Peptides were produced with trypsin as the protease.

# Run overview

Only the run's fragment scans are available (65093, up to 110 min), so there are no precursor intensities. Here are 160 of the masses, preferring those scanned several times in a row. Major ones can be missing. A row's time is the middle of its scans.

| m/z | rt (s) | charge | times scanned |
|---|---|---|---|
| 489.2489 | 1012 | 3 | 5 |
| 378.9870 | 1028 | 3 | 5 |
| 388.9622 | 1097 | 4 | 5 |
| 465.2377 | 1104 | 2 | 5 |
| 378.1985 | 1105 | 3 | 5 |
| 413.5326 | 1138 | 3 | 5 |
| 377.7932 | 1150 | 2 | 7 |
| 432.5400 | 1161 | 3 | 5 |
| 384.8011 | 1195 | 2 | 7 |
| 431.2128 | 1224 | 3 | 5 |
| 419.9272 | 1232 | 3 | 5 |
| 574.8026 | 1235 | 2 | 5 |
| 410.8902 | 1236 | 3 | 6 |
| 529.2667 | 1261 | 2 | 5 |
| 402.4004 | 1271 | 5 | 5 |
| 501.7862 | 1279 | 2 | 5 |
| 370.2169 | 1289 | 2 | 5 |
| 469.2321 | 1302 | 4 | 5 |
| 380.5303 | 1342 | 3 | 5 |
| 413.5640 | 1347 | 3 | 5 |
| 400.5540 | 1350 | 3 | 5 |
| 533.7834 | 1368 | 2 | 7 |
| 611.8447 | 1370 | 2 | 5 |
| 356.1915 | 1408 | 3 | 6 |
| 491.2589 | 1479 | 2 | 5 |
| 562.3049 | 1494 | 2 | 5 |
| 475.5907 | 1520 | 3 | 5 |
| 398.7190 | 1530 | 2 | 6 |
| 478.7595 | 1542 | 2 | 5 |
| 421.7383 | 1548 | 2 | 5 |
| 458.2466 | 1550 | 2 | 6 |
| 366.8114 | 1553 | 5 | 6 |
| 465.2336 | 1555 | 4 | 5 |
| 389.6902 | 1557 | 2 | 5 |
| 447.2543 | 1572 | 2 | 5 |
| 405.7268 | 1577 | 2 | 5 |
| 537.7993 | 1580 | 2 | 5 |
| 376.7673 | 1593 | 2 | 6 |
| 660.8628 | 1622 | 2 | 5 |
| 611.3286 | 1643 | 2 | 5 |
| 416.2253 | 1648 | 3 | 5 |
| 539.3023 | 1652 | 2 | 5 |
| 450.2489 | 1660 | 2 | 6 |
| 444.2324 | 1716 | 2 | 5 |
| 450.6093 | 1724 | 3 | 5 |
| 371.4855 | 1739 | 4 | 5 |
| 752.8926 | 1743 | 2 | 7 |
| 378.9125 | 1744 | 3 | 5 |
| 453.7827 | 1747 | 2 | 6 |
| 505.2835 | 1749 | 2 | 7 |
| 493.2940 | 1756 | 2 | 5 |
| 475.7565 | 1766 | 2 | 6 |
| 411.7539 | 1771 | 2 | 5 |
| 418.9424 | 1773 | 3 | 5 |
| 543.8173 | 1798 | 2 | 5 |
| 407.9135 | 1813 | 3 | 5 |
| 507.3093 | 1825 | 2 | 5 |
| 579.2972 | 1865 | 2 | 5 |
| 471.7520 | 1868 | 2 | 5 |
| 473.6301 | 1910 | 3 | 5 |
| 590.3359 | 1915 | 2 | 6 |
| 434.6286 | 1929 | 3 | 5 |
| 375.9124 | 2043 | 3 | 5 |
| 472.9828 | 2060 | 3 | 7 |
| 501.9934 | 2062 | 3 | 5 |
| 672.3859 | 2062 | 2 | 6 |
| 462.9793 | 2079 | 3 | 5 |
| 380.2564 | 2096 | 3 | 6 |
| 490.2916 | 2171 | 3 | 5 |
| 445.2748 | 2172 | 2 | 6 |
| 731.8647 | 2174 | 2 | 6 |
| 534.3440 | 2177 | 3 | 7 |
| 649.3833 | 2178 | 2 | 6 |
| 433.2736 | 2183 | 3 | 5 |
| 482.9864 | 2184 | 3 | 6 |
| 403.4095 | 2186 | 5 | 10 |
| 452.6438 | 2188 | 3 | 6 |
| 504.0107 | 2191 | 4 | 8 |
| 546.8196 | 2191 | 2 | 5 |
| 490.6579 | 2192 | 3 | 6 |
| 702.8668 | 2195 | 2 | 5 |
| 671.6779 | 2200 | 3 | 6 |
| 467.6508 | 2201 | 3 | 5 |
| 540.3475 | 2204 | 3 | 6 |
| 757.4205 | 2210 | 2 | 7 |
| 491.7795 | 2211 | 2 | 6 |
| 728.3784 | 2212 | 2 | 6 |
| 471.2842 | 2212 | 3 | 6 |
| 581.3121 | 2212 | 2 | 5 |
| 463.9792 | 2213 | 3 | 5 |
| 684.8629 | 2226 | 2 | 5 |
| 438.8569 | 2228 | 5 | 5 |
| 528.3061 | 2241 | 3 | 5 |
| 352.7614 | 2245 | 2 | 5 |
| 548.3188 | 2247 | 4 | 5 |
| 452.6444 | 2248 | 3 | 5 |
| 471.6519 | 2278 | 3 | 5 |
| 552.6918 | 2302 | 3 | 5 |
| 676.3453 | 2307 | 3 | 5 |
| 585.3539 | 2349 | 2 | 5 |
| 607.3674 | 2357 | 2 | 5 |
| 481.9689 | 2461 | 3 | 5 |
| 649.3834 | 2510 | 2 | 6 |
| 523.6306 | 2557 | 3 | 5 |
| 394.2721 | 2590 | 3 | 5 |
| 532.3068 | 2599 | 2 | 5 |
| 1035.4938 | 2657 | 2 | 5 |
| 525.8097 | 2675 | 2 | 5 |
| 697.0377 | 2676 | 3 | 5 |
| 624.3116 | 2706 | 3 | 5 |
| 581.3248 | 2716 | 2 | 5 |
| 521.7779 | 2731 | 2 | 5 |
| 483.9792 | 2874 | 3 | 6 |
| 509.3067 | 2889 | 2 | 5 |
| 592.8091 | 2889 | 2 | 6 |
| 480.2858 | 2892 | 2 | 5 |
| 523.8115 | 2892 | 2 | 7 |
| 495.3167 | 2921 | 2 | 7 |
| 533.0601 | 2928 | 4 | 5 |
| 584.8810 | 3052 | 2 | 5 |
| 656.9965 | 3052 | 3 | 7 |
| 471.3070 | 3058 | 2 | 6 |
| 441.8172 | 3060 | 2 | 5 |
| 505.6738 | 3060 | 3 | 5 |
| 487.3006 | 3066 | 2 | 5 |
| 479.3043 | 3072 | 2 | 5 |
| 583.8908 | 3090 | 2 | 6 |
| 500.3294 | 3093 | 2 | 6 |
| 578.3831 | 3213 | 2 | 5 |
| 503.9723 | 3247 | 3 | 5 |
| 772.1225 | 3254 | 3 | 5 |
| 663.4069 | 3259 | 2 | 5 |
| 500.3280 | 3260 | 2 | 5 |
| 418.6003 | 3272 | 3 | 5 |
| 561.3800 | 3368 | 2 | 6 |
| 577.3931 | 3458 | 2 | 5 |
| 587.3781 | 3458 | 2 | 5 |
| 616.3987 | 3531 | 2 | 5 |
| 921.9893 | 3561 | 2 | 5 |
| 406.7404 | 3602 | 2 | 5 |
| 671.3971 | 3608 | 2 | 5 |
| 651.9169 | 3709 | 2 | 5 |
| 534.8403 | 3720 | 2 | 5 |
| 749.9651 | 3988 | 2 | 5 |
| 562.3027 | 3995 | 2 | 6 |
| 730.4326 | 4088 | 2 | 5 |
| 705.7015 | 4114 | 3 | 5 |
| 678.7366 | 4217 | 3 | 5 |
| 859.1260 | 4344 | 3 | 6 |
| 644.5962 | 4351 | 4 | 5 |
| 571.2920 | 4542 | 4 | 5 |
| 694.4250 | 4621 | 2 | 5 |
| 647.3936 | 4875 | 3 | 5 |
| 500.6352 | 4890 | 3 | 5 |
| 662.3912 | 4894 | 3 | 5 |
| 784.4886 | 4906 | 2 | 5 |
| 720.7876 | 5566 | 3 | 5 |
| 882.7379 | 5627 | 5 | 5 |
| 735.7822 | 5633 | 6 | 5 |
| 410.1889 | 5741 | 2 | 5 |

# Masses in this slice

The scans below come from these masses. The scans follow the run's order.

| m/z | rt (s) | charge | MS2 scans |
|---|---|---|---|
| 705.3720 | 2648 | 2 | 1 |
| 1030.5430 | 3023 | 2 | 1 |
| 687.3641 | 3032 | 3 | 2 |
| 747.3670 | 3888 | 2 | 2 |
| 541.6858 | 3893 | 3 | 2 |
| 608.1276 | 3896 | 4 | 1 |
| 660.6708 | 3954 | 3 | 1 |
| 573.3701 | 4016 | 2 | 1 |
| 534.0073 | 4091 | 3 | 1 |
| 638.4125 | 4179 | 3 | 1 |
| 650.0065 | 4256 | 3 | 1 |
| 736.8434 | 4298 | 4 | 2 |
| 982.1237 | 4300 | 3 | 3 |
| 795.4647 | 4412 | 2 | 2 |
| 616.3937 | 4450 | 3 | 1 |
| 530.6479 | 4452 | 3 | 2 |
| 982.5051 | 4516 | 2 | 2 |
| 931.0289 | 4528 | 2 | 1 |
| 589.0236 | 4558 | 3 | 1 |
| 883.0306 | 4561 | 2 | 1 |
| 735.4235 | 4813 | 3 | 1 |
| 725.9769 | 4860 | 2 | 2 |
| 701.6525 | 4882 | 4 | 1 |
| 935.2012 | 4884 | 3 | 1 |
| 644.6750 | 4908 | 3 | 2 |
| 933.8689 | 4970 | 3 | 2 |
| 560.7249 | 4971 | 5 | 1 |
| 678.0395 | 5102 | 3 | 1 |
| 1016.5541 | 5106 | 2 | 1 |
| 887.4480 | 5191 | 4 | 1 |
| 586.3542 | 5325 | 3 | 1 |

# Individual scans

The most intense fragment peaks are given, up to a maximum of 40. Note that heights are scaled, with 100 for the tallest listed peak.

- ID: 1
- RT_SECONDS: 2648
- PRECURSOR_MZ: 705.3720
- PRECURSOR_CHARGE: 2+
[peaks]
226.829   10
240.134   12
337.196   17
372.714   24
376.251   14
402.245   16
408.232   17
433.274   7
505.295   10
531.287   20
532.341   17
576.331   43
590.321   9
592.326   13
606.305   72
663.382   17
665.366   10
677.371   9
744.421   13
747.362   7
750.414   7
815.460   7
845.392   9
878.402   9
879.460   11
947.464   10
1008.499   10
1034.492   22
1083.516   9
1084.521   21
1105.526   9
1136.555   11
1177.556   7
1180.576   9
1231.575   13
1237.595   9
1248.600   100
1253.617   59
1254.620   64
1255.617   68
Best hit: [TMTpro]-AGVMSEEQVR [high, 99%]
Annotated peaks: y9 1034.492 | y4 531.287 | b4 663.382 | b3 532.341 | y3 402.245 | b1 376.251 | b6 879.460 | b8 1136.555 | b7 1008.499 | y7 878.402 | b5 750.414 | b2 433.274 | y6 747.362

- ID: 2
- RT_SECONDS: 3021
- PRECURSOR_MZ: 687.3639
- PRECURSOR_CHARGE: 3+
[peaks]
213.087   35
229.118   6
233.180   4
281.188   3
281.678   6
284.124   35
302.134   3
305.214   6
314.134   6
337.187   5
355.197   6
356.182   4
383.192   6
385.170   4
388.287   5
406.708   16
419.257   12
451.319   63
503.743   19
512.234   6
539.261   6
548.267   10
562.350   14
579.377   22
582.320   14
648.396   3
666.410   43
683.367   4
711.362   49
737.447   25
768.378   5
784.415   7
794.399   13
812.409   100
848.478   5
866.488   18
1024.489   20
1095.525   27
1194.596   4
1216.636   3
Best hit: [TMTpro]-NYETPDAVEASQK[TMTpro] [high, 99%]
Annotated peaks: b4 812.409 | y1 451.319 | b3 711.362 | y3 666.410 | int(PD) 213.087 | int(PDA) 284.124 | b7 1095.525 | y4 737.447 | y2 579.377 | b6 1024.489 | y5 866.488 | b2 582.320 | y2-NH3 562.350 | b4-H2O 794.399 | b1 419.257 | a4 784.415 | cleaved tag 305.214 | int(TPD) 314.134 | int(PDAV) 383.192 | int(VE) 229.118 | int(PDAVE) 512.234 | y2-NH3 2+ 281.678 | y5-H2O 848.478 | b8 1194.596 | a3 683.367 | int(TPDA) 385.170 | y3-H2O 648.396

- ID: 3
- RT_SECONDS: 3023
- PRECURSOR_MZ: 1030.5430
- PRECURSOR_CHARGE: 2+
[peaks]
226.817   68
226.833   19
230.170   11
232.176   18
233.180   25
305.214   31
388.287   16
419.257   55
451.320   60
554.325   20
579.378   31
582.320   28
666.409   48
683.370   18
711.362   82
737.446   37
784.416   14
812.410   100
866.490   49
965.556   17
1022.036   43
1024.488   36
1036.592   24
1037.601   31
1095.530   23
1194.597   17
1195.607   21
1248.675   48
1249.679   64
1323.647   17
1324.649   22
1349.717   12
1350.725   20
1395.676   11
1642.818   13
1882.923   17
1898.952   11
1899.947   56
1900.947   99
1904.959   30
Same neutral mass as scan 2, in a different charge state and at about the same time. Recurring here: scan 2's b6, b7, b8, y1, y2, y3, y4 and y5.
Best hit: [TMTpro]-NYETPDAVEASQK[TMTpro] [high, 99%]
Annotated peaks: b4 812.410 | b3 711.362 | y9 isotope 1249.679 | y1 451.320 | b1 419.257 | y5 866.490 | y3 666.409 | y9 1248.675 | parent-NH3 2+ 1022.036 | y4 737.446 | b6 1024.488 | y2 579.378 | cleaved tag 305.214 | y7 isotope 1037.601 | b2 582.320 | y7 1036.592 | b7 1095.530 | b9 isotope 1324.649 | b8 isotope 1195.607 | a2 554.325 | a3 683.370 | b8 1194.597 | y6 965.556 | b9 1323.647 | a4 784.416 | y10 1349.717

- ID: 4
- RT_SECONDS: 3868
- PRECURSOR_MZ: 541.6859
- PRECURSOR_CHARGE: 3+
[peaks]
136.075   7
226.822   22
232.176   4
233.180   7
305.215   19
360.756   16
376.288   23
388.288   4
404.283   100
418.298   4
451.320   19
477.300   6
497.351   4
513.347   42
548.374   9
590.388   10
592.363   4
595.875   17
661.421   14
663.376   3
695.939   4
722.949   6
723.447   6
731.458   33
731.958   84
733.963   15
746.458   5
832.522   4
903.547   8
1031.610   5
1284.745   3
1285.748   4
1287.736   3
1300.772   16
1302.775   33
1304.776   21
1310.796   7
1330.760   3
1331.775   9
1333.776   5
Best hit: [TMTpro]-TALAIELRK[TMTpro] [fairly high, 90%]
Annotated peaks: y1 451.320 | cleaved tag 305.215 | y3 2+ 360.756 | b4 661.421 | b3 590.388 | b6 903.547 | b2 477.300 | y4-NH3 832.522

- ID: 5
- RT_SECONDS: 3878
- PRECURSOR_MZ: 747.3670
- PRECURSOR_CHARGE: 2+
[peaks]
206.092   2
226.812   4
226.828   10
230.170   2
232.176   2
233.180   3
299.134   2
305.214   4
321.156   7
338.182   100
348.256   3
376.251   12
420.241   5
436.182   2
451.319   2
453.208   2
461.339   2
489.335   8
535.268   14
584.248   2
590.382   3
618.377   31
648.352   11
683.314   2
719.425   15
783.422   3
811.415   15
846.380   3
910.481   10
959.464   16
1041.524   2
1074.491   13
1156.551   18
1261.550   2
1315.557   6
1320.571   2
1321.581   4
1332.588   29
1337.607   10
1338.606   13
Best hit: [TMTpro]-DDIYVMDYR [high, 99%]
Annotated peaks: y2 338.182 | b7 1156.551 | y7 959.464 | b4 811.415 | b2 535.268 | y8 1074.491 | b3 648.352 | b5 910.481 | y2-NH3 321.156 | b1 420.241 | cleaved tag 305.214 | a4 783.422 | y6 846.380 | y3-NH3 436.182 | b6 1041.524 | y5 683.314 | y4 584.248 | y3 453.208

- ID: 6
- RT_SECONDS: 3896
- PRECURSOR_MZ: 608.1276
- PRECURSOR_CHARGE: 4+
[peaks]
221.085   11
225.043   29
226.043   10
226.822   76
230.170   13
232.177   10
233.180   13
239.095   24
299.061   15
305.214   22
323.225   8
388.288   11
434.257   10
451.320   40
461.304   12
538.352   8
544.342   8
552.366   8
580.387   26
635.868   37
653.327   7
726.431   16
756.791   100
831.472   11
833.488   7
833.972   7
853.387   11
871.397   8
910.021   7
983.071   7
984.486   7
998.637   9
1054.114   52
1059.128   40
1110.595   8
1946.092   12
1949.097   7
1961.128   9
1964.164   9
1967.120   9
Best hit: [TMTpro]-EK[TMTpro]AAFDYLK[TMTpro]K[TMTpro] [fairly high, 90%]
Annotated peaks: y1 451.320 | b6 2+ 635.868 | y4 2+ 580.387 | cleaved tag 305.214 | b1 434.257

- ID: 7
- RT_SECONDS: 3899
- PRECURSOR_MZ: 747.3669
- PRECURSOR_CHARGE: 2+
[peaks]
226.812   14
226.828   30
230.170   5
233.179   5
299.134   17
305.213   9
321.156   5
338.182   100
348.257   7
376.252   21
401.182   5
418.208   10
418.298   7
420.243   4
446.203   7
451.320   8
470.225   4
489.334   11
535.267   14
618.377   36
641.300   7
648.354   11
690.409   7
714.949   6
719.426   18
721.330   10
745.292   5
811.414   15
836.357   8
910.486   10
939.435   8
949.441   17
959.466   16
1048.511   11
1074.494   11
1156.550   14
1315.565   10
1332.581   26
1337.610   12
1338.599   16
Same precursor as scan 5 and at about the same time. The peaks in common include that scan's b2, b3, b4, b5, b7, y2, y7 and y8.
Best hit: [TMTpro]-DDIYVMDYR [high, 99%]
Annotated peaks: y2 338.182 | y7 959.466 | b4 811.414 | b7 1156.550 | b2 535.267 | y8 1074.494 | b3 648.354 | b5 910.486 | cleaved tag 305.213 | y2-NH3 321.156 | b1 420.243

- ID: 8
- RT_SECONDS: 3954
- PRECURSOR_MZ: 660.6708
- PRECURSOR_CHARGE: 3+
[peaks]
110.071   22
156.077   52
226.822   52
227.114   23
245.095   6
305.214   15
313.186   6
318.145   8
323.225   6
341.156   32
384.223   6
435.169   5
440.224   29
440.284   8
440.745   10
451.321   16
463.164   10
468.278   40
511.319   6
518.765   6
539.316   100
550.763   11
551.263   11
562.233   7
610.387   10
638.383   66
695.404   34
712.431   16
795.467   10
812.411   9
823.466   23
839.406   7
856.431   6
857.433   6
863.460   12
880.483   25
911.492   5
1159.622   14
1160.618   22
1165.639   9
Best hit: [TMTpro]-YAVGQGPM[Oxidation]W[Dioxidation]VVVNAH [medium, 80%] / [TMTpro]-YAVGQGP[Oxidation]MW[Dioxidation]VVVNAH [very low, 5%]
The peaks do not settle the modification site.
Annotated peaks (best match): b2 539.316 | b3 638.383 | y1 156.077 | b1 468.278 | b4 695.404 | y3 341.156 | y4 440.224 | b6 880.483 | b5 823.466 | y2 227.114 | imm. H 110.071 | cleaved tag 305.214 | b6-NH3 863.460 | y9 2+ isotope 551.263 | y9 2+ 550.763 | a3 610.387 | int(PM[Oxidation]W[Dioxidation]) 463.164 | a5 795.467 | a1 440.284 | int(W[Dioxidation]V) 318.145 | int(PM[Oxidation]W[Dioxidation]V) 562.233 | y7-NH3 839.406 | a2 511.319 | int(PM[Oxidation]) 245.095 | y7 isotope 857.433 | int(VVNA) 384.223 | y9-CH4SO 2+ 518.765 | int(VVN) 313.186 | y7 856.431

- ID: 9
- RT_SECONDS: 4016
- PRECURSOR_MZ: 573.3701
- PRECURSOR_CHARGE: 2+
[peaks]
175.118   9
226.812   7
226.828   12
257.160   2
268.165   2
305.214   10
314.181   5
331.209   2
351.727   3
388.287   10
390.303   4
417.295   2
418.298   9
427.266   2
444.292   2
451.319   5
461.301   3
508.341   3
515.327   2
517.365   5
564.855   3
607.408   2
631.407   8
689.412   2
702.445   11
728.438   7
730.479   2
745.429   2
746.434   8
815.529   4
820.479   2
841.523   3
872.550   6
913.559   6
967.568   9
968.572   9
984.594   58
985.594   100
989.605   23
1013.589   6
Best hit: [TMTpro]-LVNALGVR [high, 99%]
Annotated peaks: b4 702.445 | cleaved tag 305.214 | y1 175.118 | b1 418.298 | b3 631.407 | y7 728.438 | b6 872.550 | b2 517.365 | y3-NH3 314.181 | b5 815.529 | a1 390.303 | parent-NH3 2+ 564.855 | y3 331.209 | y4-NH3 427.266 | y5 515.327 | y2-NH3 257.160 | y4 444.292

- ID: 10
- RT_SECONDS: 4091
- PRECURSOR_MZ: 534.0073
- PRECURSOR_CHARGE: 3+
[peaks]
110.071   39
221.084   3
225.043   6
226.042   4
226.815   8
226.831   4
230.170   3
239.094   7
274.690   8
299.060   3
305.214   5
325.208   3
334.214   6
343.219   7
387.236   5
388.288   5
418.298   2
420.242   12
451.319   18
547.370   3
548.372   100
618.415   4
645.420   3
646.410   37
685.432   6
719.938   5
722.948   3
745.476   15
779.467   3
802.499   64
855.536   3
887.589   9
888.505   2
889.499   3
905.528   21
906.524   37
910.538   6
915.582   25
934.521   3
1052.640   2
Best hit: [TMTpro]-DLLVGIHPK[TMTpro] [high, 99%]
Annotated peaks: y2 548.372 | b5 802.499 | imm. H 110.071 | b3 646.410 | b6 915.582 | y1 451.319 | b4 745.476 | b1 420.242 | a6 887.589 | y2 2+ 274.690 | y3 2+ 343.219 | y3 685.432 | cleaved tag 305.214 | a3 618.415 | y5 855.536 | b7 1052.640

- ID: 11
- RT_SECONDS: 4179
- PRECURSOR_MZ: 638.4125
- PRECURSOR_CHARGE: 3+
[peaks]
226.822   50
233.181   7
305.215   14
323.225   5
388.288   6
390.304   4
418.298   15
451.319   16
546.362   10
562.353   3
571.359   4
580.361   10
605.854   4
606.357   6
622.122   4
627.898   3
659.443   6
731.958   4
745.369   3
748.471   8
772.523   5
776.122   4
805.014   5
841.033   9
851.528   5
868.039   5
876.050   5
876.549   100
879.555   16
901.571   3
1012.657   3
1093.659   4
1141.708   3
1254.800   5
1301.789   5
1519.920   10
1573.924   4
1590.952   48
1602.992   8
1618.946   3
Best hit: [TMTpro]-LQILEK[TMTpro]EK[TMTpro] [high, 99%]
Annotated peaks: y1 451.319 | b1 418.298 | cleaved tag 305.215 | b2 546.362 | y2 580.361 | y7 2+ 748.471 | b3 659.443 | b4 772.523 | y5 1254.800 | a1 390.304 | y4 2+ 571.359 | b7 2+ 731.958 | b5 901.571 | y3 1012.657 | y5 2+ 627.898 | y2-H2O 562.353 | y4 1141.708

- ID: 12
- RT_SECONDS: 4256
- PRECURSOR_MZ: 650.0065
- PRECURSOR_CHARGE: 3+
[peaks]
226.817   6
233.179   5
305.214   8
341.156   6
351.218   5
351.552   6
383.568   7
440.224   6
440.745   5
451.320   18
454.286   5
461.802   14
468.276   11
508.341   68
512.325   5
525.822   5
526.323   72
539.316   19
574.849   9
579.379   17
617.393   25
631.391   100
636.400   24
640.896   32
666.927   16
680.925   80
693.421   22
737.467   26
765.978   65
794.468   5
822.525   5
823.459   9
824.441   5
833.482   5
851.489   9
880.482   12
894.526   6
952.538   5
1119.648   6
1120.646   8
Best hit: [TMTpro]-YAVGQGPM[Oxidation]WVVVNAH [fairly high, 90%]
Annotated peaks: b2 539.316 | b6 880.482 | b1 468.276 | b5 823.459 | cleaved tag 305.214 | y4 440.224 | y3 341.156 | y7 824.441
Probably mixed in: [TMTpro]-ANK[TMTpro]EPLVLGITGTGGAGK[TMTpro] (4+, m/z 649.65): y1 451.320 | y2 508.341 | y3 579.379 | y4 636.400 | y5 693.421 | y6 794.468 | y7 851.489 | y8 952.538

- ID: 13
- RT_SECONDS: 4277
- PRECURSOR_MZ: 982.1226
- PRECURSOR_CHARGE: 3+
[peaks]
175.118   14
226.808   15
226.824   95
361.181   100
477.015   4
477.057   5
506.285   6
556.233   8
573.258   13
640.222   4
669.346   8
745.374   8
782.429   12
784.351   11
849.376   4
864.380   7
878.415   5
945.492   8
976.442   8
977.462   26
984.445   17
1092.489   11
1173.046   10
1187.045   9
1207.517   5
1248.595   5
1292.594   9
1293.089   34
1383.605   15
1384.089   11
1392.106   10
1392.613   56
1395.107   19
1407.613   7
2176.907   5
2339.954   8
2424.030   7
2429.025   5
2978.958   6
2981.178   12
Best hit: [TMTpro]-GGSYIYSSEEGFRDDIGSFPN[Deamidated]GER [high, 99%]
Annotated peaks: y3 361.181 | y9 977.462 | b15 2+ 984.445 | y1 175.118 | y5 573.258 | b5 782.429 | y14 2+ 784.351 | y10 1092.489 | b21 2+ 1292.594 | y5-NH3 556.233 | parent-NH3 3+ 976.442 | b4 669.346 | b6 945.492 | y8 864.380 | b3 506.285 | y11 1207.517 | b9 1248.595

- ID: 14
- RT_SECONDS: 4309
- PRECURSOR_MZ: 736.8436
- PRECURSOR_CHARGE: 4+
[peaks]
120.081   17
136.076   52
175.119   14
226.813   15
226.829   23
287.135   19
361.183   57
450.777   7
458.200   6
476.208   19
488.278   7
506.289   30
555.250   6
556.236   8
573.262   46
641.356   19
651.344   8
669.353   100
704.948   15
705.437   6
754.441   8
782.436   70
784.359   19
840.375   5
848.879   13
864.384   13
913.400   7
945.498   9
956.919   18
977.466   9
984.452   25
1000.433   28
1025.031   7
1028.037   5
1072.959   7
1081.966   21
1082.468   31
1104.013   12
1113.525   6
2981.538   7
Same neutral mass as scan 13, at another charge. Recurring here: that scan's b6, b15 2+, y1, y3, y5, y8, y9 and y14 2+.
Best hit: [TMTpro]-GGSYIYSSEEGFRDDIGSFPN[Deamidated]GER [high, 99%]
Annotated peaks: b4 669.353 | b5 782.436 | y3 361.183 | imm. Y 136.076 | y5 573.262 | y19 2+ isotope 1082.468 | b3 506.289 | y18 2+ 1000.433 | b15 2+ 984.452 | y19 2+ 1081.966 | y5 2+ 287.135 | y14 2+ 784.359 | y4 476.208 | a4 641.356 | y17 2+ 956.919 | imm. F 120.081 | y1 175.119 | y15 2+ 848.879 | y8 864.384 | b18-H2O 2+ 1104.013 | b6 945.498 | y9 977.466 | b4-H2O 651.344 | y5-NH3 556.236 | a5 754.441 | y16 2+ 913.400 | b3-H2O 488.278 | y19-H2O 2+ 1072.959 | y5-H2O 555.250 | y4-H2O 458.200 | y15-NH3 2+ 840.375

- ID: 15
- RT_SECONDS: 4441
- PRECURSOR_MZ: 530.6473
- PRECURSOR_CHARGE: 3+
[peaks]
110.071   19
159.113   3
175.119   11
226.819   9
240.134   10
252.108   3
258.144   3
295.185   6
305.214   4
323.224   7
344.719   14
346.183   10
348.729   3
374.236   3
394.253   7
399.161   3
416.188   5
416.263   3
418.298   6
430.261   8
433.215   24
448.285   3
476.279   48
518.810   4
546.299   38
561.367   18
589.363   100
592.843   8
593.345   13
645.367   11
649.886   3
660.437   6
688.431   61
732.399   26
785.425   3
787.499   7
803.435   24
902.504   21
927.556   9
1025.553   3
Best hit: [TMTpro]-GNLVVASVLSGNR [high, 99%]
Annotated peaks: b3 589.363 | b4 688.431 | b2 476.279 | y5 546.299 | y7 732.399 | y8 803.435 | y4 433.215 | y9 902.504 | a3 561.367 | y1 175.119 | y6 645.367 | y3 346.183 | int(VAS-H2O) 240.134 | b7-H2O 927.556 | b5 787.499 | a4 660.437 | y4-NH3 416.188 | cleaved tag 305.214 | y8-H2O 785.425 | a2 448.285 | int(VAS) 258.144

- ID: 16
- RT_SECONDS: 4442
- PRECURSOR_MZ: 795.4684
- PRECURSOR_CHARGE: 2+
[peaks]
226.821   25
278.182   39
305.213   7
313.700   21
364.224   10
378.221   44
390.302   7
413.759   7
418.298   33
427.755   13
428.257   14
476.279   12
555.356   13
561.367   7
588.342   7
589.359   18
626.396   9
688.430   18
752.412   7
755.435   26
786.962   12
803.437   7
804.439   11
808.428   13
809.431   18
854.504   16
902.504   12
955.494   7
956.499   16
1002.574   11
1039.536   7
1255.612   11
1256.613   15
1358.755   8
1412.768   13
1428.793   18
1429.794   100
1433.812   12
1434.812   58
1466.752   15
The same neutral mass as scan 15, at another charge and at about the same time. The peaks in common include scan 15's b2, b3, b4, y8 and y9.
Best hit: [TMTpro]-GNLVVASVLSGNR [fairly high, 90%]
Annotated peaks: b3 589.359 | b4 688.430 | b2 476.279 | y9 902.504 | cleaved tag 305.213 | y8 803.437 | a3 561.367
Probably mixed in: [TMTpro]-IHAEVPLSEM[Oxidation]FGYATQLR (3+, m/z 794.75): b2 555.356 | y5 588.342 | b3 626.396 | b4 755.435 | y7 808.428 | b5 854.504 | y8 955.494

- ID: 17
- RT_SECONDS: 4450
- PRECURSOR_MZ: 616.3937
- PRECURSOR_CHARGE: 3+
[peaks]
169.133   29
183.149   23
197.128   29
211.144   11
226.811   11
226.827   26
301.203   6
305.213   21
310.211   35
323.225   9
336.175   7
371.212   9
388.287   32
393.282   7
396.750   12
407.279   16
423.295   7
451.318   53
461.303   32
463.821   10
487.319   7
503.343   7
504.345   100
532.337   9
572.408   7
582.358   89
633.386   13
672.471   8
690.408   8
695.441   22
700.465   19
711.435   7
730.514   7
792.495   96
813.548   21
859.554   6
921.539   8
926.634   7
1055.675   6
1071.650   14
Best hit: AK[TMTpro]PVLLEPIMK[TMTpro] [high, 99%]
Annotated peaks: b2 504.345 | y4 792.495 | y2 582.358 | y1 451.318 | int(PVL) 310.211 | int(PV) 197.128 | int(PV-CO) 169.133 | int(PI-CO) 183.149 | y3 695.441 | cleaved tag 305.213 | b5 813.548 | b4 700.465 | b5 2+ 407.279 | y4 2+ 396.750 | int(PI) 211.144 | b6 2+ 463.821 | y5 921.539 | a4 672.471 | b6 926.634 | b2-NH3 487.319 | int(PVLL) 423.295 | b7 1055.675 | b3 2+ 301.203

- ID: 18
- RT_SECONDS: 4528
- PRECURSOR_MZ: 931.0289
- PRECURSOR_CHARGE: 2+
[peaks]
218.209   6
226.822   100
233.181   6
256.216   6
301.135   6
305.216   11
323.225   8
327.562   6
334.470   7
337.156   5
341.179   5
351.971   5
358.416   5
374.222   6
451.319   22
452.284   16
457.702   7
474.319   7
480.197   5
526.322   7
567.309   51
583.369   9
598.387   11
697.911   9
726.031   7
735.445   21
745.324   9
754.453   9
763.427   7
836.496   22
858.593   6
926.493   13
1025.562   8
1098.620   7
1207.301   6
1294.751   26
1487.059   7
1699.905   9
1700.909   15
Best hit: [TMTpro]-FDPVYVTHFK[TMTpro] [high, 99%]
Annotated peaks: b2 567.309 | y8 1294.751 | y1 451.319 | y4 836.496 | y3 735.445 | b1 452.284 | b5 926.493 | cleaved tag 305.216 | y2 598.387 | b6 1025.562 | y6 1098.620 | b4 763.427

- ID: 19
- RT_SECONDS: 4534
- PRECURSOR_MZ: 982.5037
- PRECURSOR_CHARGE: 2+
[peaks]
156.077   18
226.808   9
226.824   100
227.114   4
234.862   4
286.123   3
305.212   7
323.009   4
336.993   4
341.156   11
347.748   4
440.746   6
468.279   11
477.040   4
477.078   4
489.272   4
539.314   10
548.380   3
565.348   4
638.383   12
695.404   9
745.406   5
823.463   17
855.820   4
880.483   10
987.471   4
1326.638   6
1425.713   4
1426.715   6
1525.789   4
Relative to scan 12, this peptide measures about 16.00 Da heavier. The peaks in common include scan 12's b1, b2, b5, b6 and y3.
Best hit: [TMTpro]-YAVGQGPMW[Dioxidation]VVVNAH [fairly high, 85%]
Annotated peaks: y1 156.077 | b5 823.463 | b3 638.383 | b1 468.279 | y3 341.156 | b6 880.483 | b2 539.314 | b4 695.404 | cleaved tag 305.212 | b9 1326.638 | b10 isotope 1426.715 | y2 227.114 | y8 987.471 | b10 1425.713 | int(GPM) 286.123

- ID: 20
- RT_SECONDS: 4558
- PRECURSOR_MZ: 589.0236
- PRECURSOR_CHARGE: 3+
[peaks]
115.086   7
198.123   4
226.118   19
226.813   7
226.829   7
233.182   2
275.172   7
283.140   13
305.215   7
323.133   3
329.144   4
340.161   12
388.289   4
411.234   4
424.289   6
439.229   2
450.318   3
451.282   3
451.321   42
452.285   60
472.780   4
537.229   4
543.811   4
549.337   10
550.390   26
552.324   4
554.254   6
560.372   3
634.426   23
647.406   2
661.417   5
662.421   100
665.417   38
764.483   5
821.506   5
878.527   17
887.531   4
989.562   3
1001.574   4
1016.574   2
Best hit: [TMTpro]-FPLPQGGVDVK[TMTpro] [high, 99%]
Annotated peaks: b3 662.421 | b1 452.285 | y1 451.321 | y3 665.417 | y2 550.390 | a3 634.426 | int(PQ) 226.118 | y6 878.527 | int(PQG) 283.140 | int(PQGG) 340.161 | b2 549.337 | cleaved tag 305.215 | int(PQGGVD) 554.254 | a1 424.289 | y5 821.506 | y4 764.483 | y8 2+ 552.324 | int(GGVD) 329.144 | b7 1001.574 | y8-NH3 2+ 543.811 | b5 887.531 | int(PQ-CO) 198.123 | y7-NH3 989.562 | int(PQGGV) 439.229 | y3-H2O 647.406

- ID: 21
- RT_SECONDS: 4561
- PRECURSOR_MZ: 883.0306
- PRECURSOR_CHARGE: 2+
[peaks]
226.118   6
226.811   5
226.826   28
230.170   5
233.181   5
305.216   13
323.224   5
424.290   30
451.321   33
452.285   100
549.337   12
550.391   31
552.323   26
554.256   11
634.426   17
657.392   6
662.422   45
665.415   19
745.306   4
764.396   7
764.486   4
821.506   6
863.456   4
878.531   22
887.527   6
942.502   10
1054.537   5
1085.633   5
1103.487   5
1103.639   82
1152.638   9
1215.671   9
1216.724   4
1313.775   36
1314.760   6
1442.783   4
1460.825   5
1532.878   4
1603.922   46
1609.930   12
The same neutral mass as scan 20, in a different charge state and at about the same time. Recurring here: that scan's b5, y1, y2, y3, y4, y5, y6 and y8 2+.
Best hit: [TMTpro]-FPLPQGGVDVK[TMTpro] [high, 99%]
Annotated peaks: b1 452.285 | y8 1103.639 | b3 662.422 | y10 1313.775 | y1 451.321 | y2 550.391 | a1 424.290 | y8 2+ 552.323 | y6 878.531 | y3 665.415 | a3 634.426 | cleaved tag 305.216 | b2 549.337 | int(PQGGVD) 554.256 | b9 1215.671 | b5 887.527 | y5 821.506 | y10 2+ 657.392 | int(PQ) 226.118 | y8-H2O 1085.633 | y9 1216.724 | y4 764.486

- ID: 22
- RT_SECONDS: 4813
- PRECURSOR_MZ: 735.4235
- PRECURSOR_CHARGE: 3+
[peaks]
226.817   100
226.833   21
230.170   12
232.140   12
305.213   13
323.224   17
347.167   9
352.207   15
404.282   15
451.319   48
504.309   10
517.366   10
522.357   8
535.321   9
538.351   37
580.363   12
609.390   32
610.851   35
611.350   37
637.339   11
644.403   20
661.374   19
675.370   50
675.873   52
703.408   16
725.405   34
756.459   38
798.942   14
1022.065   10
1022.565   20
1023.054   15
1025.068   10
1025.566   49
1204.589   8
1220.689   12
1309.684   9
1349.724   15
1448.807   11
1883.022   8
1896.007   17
Best hit: [TMTpro]-SRIPVTFDEVFASK[TMTpro] [fairly high, 90%]
Annotated peaks: b9 2+ isotope 675.873 | b9 2+ 675.370 | y1 451.319 | y4 756.459 | y2 538.351 | b8 2+ isotope 611.350 | b8 2+ 610.851 | y3 609.390 | b3-NH3 644.403 | b9 1349.724 | cleaved tag 305.213 | b8 1220.689 | b10 1448.807

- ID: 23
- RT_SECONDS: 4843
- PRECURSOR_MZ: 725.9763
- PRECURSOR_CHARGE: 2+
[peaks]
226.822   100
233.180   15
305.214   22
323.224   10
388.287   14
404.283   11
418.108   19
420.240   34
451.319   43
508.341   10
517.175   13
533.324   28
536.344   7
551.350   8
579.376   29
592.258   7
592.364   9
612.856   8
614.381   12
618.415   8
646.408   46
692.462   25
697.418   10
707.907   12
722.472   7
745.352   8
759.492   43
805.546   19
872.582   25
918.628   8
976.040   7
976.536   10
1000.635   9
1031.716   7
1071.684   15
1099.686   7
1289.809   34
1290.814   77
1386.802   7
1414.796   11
Best hit: [TMTpro]-DIILIQK[TMTpro] [medium, 65%] / [TMTpro]-DLLLLQK[TMTpro] [very low, 35%]
Mass alone cannot separate the I and L versions.
Annotated peaks (best match): b3 646.408 | b4 759.492 | y1 451.319 | b1 420.240 | y2 579.376 | b2 533.324 | b5 872.582 | y3 692.462 | cleaved tag 305.214 | y4 805.546 | b6 1000.635 | a3 618.415 | y5 918.628 | y6 1031.716

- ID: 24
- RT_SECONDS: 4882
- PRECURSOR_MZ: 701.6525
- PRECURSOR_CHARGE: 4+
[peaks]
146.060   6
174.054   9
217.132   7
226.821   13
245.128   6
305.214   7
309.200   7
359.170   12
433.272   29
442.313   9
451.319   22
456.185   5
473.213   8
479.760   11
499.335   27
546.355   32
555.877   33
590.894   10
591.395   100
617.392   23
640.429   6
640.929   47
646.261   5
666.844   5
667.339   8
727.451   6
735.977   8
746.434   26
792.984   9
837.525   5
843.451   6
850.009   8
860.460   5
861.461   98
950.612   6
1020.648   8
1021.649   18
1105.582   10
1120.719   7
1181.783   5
Best hit: [TMTpro]-QLAEDPFNNW[Trp->Kynurenin]VALNK[TMTpro]K[TMTpro] [fairly high, 90%]
Annotated peaks: y5 2+ 591.395 | b5 861.461 | y6 2+ 640.929 | y4 2+ 555.877 | b2 546.355 | b1 433.272 | y3 2+ 499.335 | b4 746.434 | b3 617.392 | y1 451.319 | int(PFN) 359.170 | b7 1105.582 | y8 2+ 792.984 | y2 2+ 442.313 | int(PFNN) 473.213 | y9 2+ 850.009 | int(PF-CO) 217.132 | cleaved tag 305.214 | b5-H2O 843.451 | y7-NH3 2+ 727.451 | int(PF) 245.128 | y5 1181.783

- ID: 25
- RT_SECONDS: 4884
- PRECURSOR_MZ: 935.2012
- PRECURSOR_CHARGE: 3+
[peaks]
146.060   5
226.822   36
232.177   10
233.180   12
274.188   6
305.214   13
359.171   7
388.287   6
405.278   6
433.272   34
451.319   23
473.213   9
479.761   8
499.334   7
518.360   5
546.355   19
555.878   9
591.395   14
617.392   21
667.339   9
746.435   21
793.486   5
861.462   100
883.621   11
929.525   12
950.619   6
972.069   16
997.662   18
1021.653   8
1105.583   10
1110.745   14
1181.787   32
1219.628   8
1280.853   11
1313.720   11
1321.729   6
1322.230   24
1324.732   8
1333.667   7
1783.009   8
Same neutral mass as scan 24, at another charge and at about the same time. Recurring here: that scan's b4, b5, b7, y1, y3 2+, y4 2+, y5 and y5 2+.
Best hit: [TMTpro]-QLAEDPFNNW[Trp->Kynurenin]VALNK[TMTpro]K[TMTpro] [fairly high, 90%]
Annotated peaks: b5 861.462 | b1 433.272 | y5 1181.787 | y1 451.319 | b3 617.392 | b4 746.435 | b2 546.355 | y3 997.662 | y11 2+ 972.069 | y4 1110.745 | y5 2+ 591.395 | cleaved tag 305.214 | parent-NH3 3+ 929.525 | y6 1280.853 | y2 883.621 | b7 1105.583 | int(PFNN) 473.213 | y4 2+ 555.878 | b8 1219.628 | int(PFN) 359.171 | y3 2+ 499.334 | b9 1333.667 | a1 405.278 | a2 518.360

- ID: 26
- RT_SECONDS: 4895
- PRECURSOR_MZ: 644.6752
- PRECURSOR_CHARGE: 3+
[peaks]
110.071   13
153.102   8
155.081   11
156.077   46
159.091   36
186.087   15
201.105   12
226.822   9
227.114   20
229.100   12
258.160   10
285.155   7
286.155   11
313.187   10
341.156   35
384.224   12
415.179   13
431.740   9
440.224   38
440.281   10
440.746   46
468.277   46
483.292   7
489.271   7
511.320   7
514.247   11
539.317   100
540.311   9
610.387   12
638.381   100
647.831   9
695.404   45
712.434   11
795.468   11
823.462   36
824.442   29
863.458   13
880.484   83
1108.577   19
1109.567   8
Compared with scan 12, the neutral mass is about 15.99 Da lighter. The peaks in common include scan 12's b1, b2, b5, b6, y3, y4 and y7.
Best hit: [TMTpro]-YAVGQGPMWVVVNAH [high, 99%]
Annotated peaks: b2 539.317 | b3 638.381 | b6 880.484 | y1 156.077 | b1 468.277 | b4 695.404 | y4 440.224 | b5 823.462 | imm. W 159.091 | y3 341.156 | y7 824.442 | y2 227.114 | b8 1108.577 | int(GQ) 186.087 | imm. H 110.071 | int(PMW) 415.179 | b6-NH3 863.458 | int(PM-CO) 201.105 | a3 610.387 | int(VVNA) 384.224 | int(PM) 229.100 | a5 795.468 | int(GP) 155.081 | int(PMWV) 514.247 | int(WV) 286.155 | a1 440.281 | int(WV-CO) 258.160 | int(VVN) 313.187 | a2 511.320 | int(VGQ) 285.155

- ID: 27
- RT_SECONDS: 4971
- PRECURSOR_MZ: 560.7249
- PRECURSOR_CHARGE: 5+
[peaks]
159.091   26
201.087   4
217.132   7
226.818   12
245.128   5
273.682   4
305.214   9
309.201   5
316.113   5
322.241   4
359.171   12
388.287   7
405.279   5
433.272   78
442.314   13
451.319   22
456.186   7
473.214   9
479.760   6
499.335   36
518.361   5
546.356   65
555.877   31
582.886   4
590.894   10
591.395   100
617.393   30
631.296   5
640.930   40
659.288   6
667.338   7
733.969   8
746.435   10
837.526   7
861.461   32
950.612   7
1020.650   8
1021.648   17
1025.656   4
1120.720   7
Relative to scan 24, this peptide measures about 3.99 Da lighter. Recurring here: scan 24's b4, b5, y1, y2 2+, y3 2+, y4 2+, y5 2+ and y6 2+.
Best hit: [TMTpro]-QLAEDPFNNWVALNK[TMTpro]K[TMTpro] [high, 99%]
Annotated peaks: y5 2+ 591.395 | b1 433.272 | b2 546.356 | y6 2+ 640.930 | y3 2+ 499.335 | b5 861.461 | y4 2+ 555.877 | b3 617.393 | imm. W 159.091 | y1 451.319 | y2 2+ 442.314 | int(PFN) 359.171 | b4 746.435 | int(PFNN) 473.214 | cleaved tag 305.214 | y7 2+ 733.969 | int(PF-CO) 217.132 | int(PFNNW) 659.288 | a2 518.361 | int(AED) 316.113 | a1 405.279 | int(PF) 245.128 | y5-NH3 2+ 582.886 | int(AE) 201.087

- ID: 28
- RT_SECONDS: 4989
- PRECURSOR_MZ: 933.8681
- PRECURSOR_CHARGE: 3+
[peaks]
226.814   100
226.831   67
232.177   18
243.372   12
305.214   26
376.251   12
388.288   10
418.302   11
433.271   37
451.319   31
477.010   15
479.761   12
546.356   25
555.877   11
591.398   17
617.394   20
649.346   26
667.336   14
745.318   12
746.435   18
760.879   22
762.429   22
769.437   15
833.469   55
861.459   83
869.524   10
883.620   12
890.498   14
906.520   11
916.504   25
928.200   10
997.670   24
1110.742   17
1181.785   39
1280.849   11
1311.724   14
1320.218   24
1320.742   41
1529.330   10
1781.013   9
Same neutral mass as scan 27, at another charge and at about the same time. Recurring here: that scan's b1, b2, b3, b4, b5, y1, y4 2+ and y5 2+.
Best hit: [TMTpro]-QLAEDPFNNWVALNK[TMTpro]K[TMTpro] [high, 99%]
Annotated peaks: b5 861.459 | a5 833.469 | y5 1181.785 | b1 433.271 | y1 451.319 | cleaved tag 305.214 | b2 546.356 | y3 997.670 | b3 617.394 | b4 746.435 | y4 1110.742 | y5 2+ 591.398 | y2 883.620 | y6 1280.849 | y4 2+ 555.877 | parent-NH3 3+ 928.200

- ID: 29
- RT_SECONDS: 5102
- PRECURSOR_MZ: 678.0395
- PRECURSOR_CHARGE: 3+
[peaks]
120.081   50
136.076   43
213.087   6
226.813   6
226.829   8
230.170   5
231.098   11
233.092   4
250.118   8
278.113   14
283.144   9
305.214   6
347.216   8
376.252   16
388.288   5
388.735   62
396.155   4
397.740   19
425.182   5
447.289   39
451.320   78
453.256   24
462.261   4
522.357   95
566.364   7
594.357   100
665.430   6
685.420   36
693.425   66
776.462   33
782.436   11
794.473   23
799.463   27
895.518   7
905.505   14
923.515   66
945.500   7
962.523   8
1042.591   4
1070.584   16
Best hit: [TMTpro]-AAFVTEFYNYAK[TMTpro] [high, 99%]
Annotated peaks: b3 594.357 | y2 522.357 | y1 451.320 | b4 693.425 | b6 923.515 | imm. F 120.081 | imm. Y 136.076 | b2 447.289 | y3 685.420 | b5-H2O 776.462 | y4 799.463 | b5 794.473 | b7 1070.584 | b1 376.252 | b6-H2O 905.505 | int(YN) 278.113 | y4-NH3 782.436 | int(TE) 231.098 | int(YN-CO) 250.118 | y5 962.523 | y5-NH3 945.500 | a3 566.364 | a6 895.518 | cleaved tag 305.214 | int(TE-H2O) 213.087 | a4 665.430 | int(FYN) 425.182 | a7 1042.591

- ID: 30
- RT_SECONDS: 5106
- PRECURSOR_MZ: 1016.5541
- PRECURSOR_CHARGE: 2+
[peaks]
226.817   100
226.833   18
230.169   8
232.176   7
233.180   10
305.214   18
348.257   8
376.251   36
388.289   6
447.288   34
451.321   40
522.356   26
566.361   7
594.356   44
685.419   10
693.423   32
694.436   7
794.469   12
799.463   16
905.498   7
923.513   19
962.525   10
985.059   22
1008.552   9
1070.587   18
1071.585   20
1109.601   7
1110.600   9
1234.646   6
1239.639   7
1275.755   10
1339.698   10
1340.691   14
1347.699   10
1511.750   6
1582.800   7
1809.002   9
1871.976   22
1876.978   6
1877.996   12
Same neutral mass as scan 29, at another charge and at about the same time. Shared peaks include scan 29's b5, b6, b7, y1, y2, y3, y4 and y5.
Best hit: [TMTpro]-AAFVTEFYNYAK[TMTpro] [high, 99%]
Annotated peaks: b3 594.356 | y1 451.321 | b1 376.251 | b2 447.288 | b4 693.423 | y2 522.356 | b7 isotope 1071.585 | b6 923.513 | b7 1070.587 | cleaved tag 305.214 | y4 799.463 | y8 isotope 1340.691 | b5 794.469 | y3 685.419 | y5 962.525 | y8 1339.698 | b9 1347.699 | y6 isotope 1110.600 | a1 348.257 | y6 1109.601 | b6-H2O 905.498 | a3 566.361

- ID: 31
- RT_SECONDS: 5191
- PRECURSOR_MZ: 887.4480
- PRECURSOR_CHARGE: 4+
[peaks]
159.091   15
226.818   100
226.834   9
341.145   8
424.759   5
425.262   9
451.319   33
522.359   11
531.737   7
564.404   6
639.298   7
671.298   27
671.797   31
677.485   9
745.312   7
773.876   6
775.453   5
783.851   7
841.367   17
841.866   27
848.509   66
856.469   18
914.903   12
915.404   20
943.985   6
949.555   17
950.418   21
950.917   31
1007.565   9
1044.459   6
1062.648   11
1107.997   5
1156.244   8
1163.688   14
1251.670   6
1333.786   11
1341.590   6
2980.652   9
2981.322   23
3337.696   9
Best hit: [TMTpro]-M[Oxidation]DMHSGTFNPQDFAWQGLTLTPAAAIHIR [low, 55%] / [TMTpro]-MDM[Oxidation]HSGTFNPQDFAWQGLTLTPAAAIHIR [very low, 30%]
The peaks do not settle the modification site.
Annotated peaks (best match): y8 848.509 | b14 2+ isotope 950.917 | b9 2+ isotope 671.797 | b9 2+ 671.298 | b12 2+ isotope 841.866 | b14 2+ 950.418 | b13 2+ isotope 915.404 | b12 2+ 841.367 | y9 949.555 | imm. W 159.091 | y11 1163.688 | b13 2+ 914.903 | y10 1062.648 | y13 1333.786 | y3 425.262 | int(PQD) 341.145 | b11 2+ 783.851 | b7-H2O 2+ 531.737 | b9 1341.590 | y8 2+ 424.759

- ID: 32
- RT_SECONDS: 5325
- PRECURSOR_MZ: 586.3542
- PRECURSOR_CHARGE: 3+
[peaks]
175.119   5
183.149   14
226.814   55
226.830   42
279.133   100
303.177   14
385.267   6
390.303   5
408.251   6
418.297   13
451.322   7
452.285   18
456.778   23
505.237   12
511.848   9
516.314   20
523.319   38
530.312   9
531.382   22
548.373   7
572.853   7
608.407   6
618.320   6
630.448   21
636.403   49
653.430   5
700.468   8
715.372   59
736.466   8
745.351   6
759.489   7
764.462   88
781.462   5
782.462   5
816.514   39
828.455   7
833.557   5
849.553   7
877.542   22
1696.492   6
Best hit: [TMTpro]-LIVEGLLPISDGAR [high, 99%]
Annotated peaks: y7 715.372 | b5 816.514 | b2 531.382 | b3 630.448 | y3 303.177 | b1 418.297 | y5 505.237 | b4 759.489 | y8 828.455 | y6 618.320 | a1 390.303 | y1 175.119

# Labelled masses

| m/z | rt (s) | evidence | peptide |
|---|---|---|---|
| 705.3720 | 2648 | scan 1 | [TMTpro]-AGVMSEEQVR |
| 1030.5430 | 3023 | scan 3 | [TMTpro]-NYETPDAVEASQK[TMTpro] |
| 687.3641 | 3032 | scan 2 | [TMTpro]-NYETPDAVEASQK[TMTpro] |
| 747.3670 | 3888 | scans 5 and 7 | [TMTpro]-DDIYVMDYR |
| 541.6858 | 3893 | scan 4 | [TMTpro]-TALAIELRK[TMTpro] |
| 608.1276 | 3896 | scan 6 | [TMTpro]-EK[TMTpro]AAFDYLK[TMTpro]K[TMTpro] |
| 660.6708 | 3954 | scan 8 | [TMTpro]-YAVGQGPM[Oxidation]W[Dioxidation]VVVNAH (site uncertain) |
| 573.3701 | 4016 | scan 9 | [TMTpro]-LVNALGVR |
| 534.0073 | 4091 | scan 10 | [TMTpro]-DLLVGIHPK[TMTpro] |
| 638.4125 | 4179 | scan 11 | [TMTpro]-LQILEK[TMTpro]EK[TMTpro] |
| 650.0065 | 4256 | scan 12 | [TMTpro]-YAVGQGPM[Oxidation]WVVVNAH |
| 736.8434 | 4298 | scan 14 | [TMTpro]-GGSYIYSSEEGFRDDIGSFPN[Deamidated]GER |
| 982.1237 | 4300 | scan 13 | [TMTpro]-GGSYIYSSEEGFRDDIGSFPN[Deamidated]GER |
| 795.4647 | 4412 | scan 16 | [TMTpro]-GNLVVASVLSGNR |
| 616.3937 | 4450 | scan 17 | AK[TMTpro]PVLLEPIMK[TMTpro] |
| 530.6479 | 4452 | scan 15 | [TMTpro]-GNLVVASVLSGNR |
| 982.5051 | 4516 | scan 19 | [TMTpro]-YAVGQGPMW[Dioxidation]VVVNAH |
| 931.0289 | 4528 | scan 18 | [TMTpro]-FDPVYVTHFK[TMTpro] |
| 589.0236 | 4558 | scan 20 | [TMTpro]-FPLPQGGVDVK[TMTpro] |
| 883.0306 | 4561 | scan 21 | [TMTpro]-FPLPQGGVDVK[TMTpro] |
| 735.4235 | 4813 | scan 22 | [TMTpro]-SRIPVTFDEVFASK[TMTpro] |
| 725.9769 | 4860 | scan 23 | [TMTpro]-DIILIQK[TMTpro] (I or L uncertain) |
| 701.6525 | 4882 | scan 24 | [TMTpro]-QLAEDPFNNW[Trp->Kynurenin]VALNK[TMTpro]K[TMTpro] |
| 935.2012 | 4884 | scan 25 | [TMTpro]-QLAEDPFNNW[Trp->Kynurenin]VALNK[TMTpro]K[TMTpro] |
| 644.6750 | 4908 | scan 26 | [TMTpro]-YAVGQGPMWVVVNAH |
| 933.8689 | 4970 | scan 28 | [TMTpro]-QLAEDPFNNWVALNK[TMTpro]K[TMTpro] |
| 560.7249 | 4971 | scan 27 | [TMTpro]-QLAEDPFNNWVALNK[TMTpro]K[TMTpro] |
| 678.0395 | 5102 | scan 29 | [TMTpro]-AAFVTEFYNYAK[TMTpro] |
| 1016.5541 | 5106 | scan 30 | [TMTpro]-AAFVTEFYNYAK[TMTpro] |
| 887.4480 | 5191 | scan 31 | [TMTpro]-M[Oxidation]DMHSGTFNPQDFAWQGLTLTPAAAIHIR (site uncertain) |
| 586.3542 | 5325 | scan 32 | [TMTpro]-LIVEGLLPISDGAR |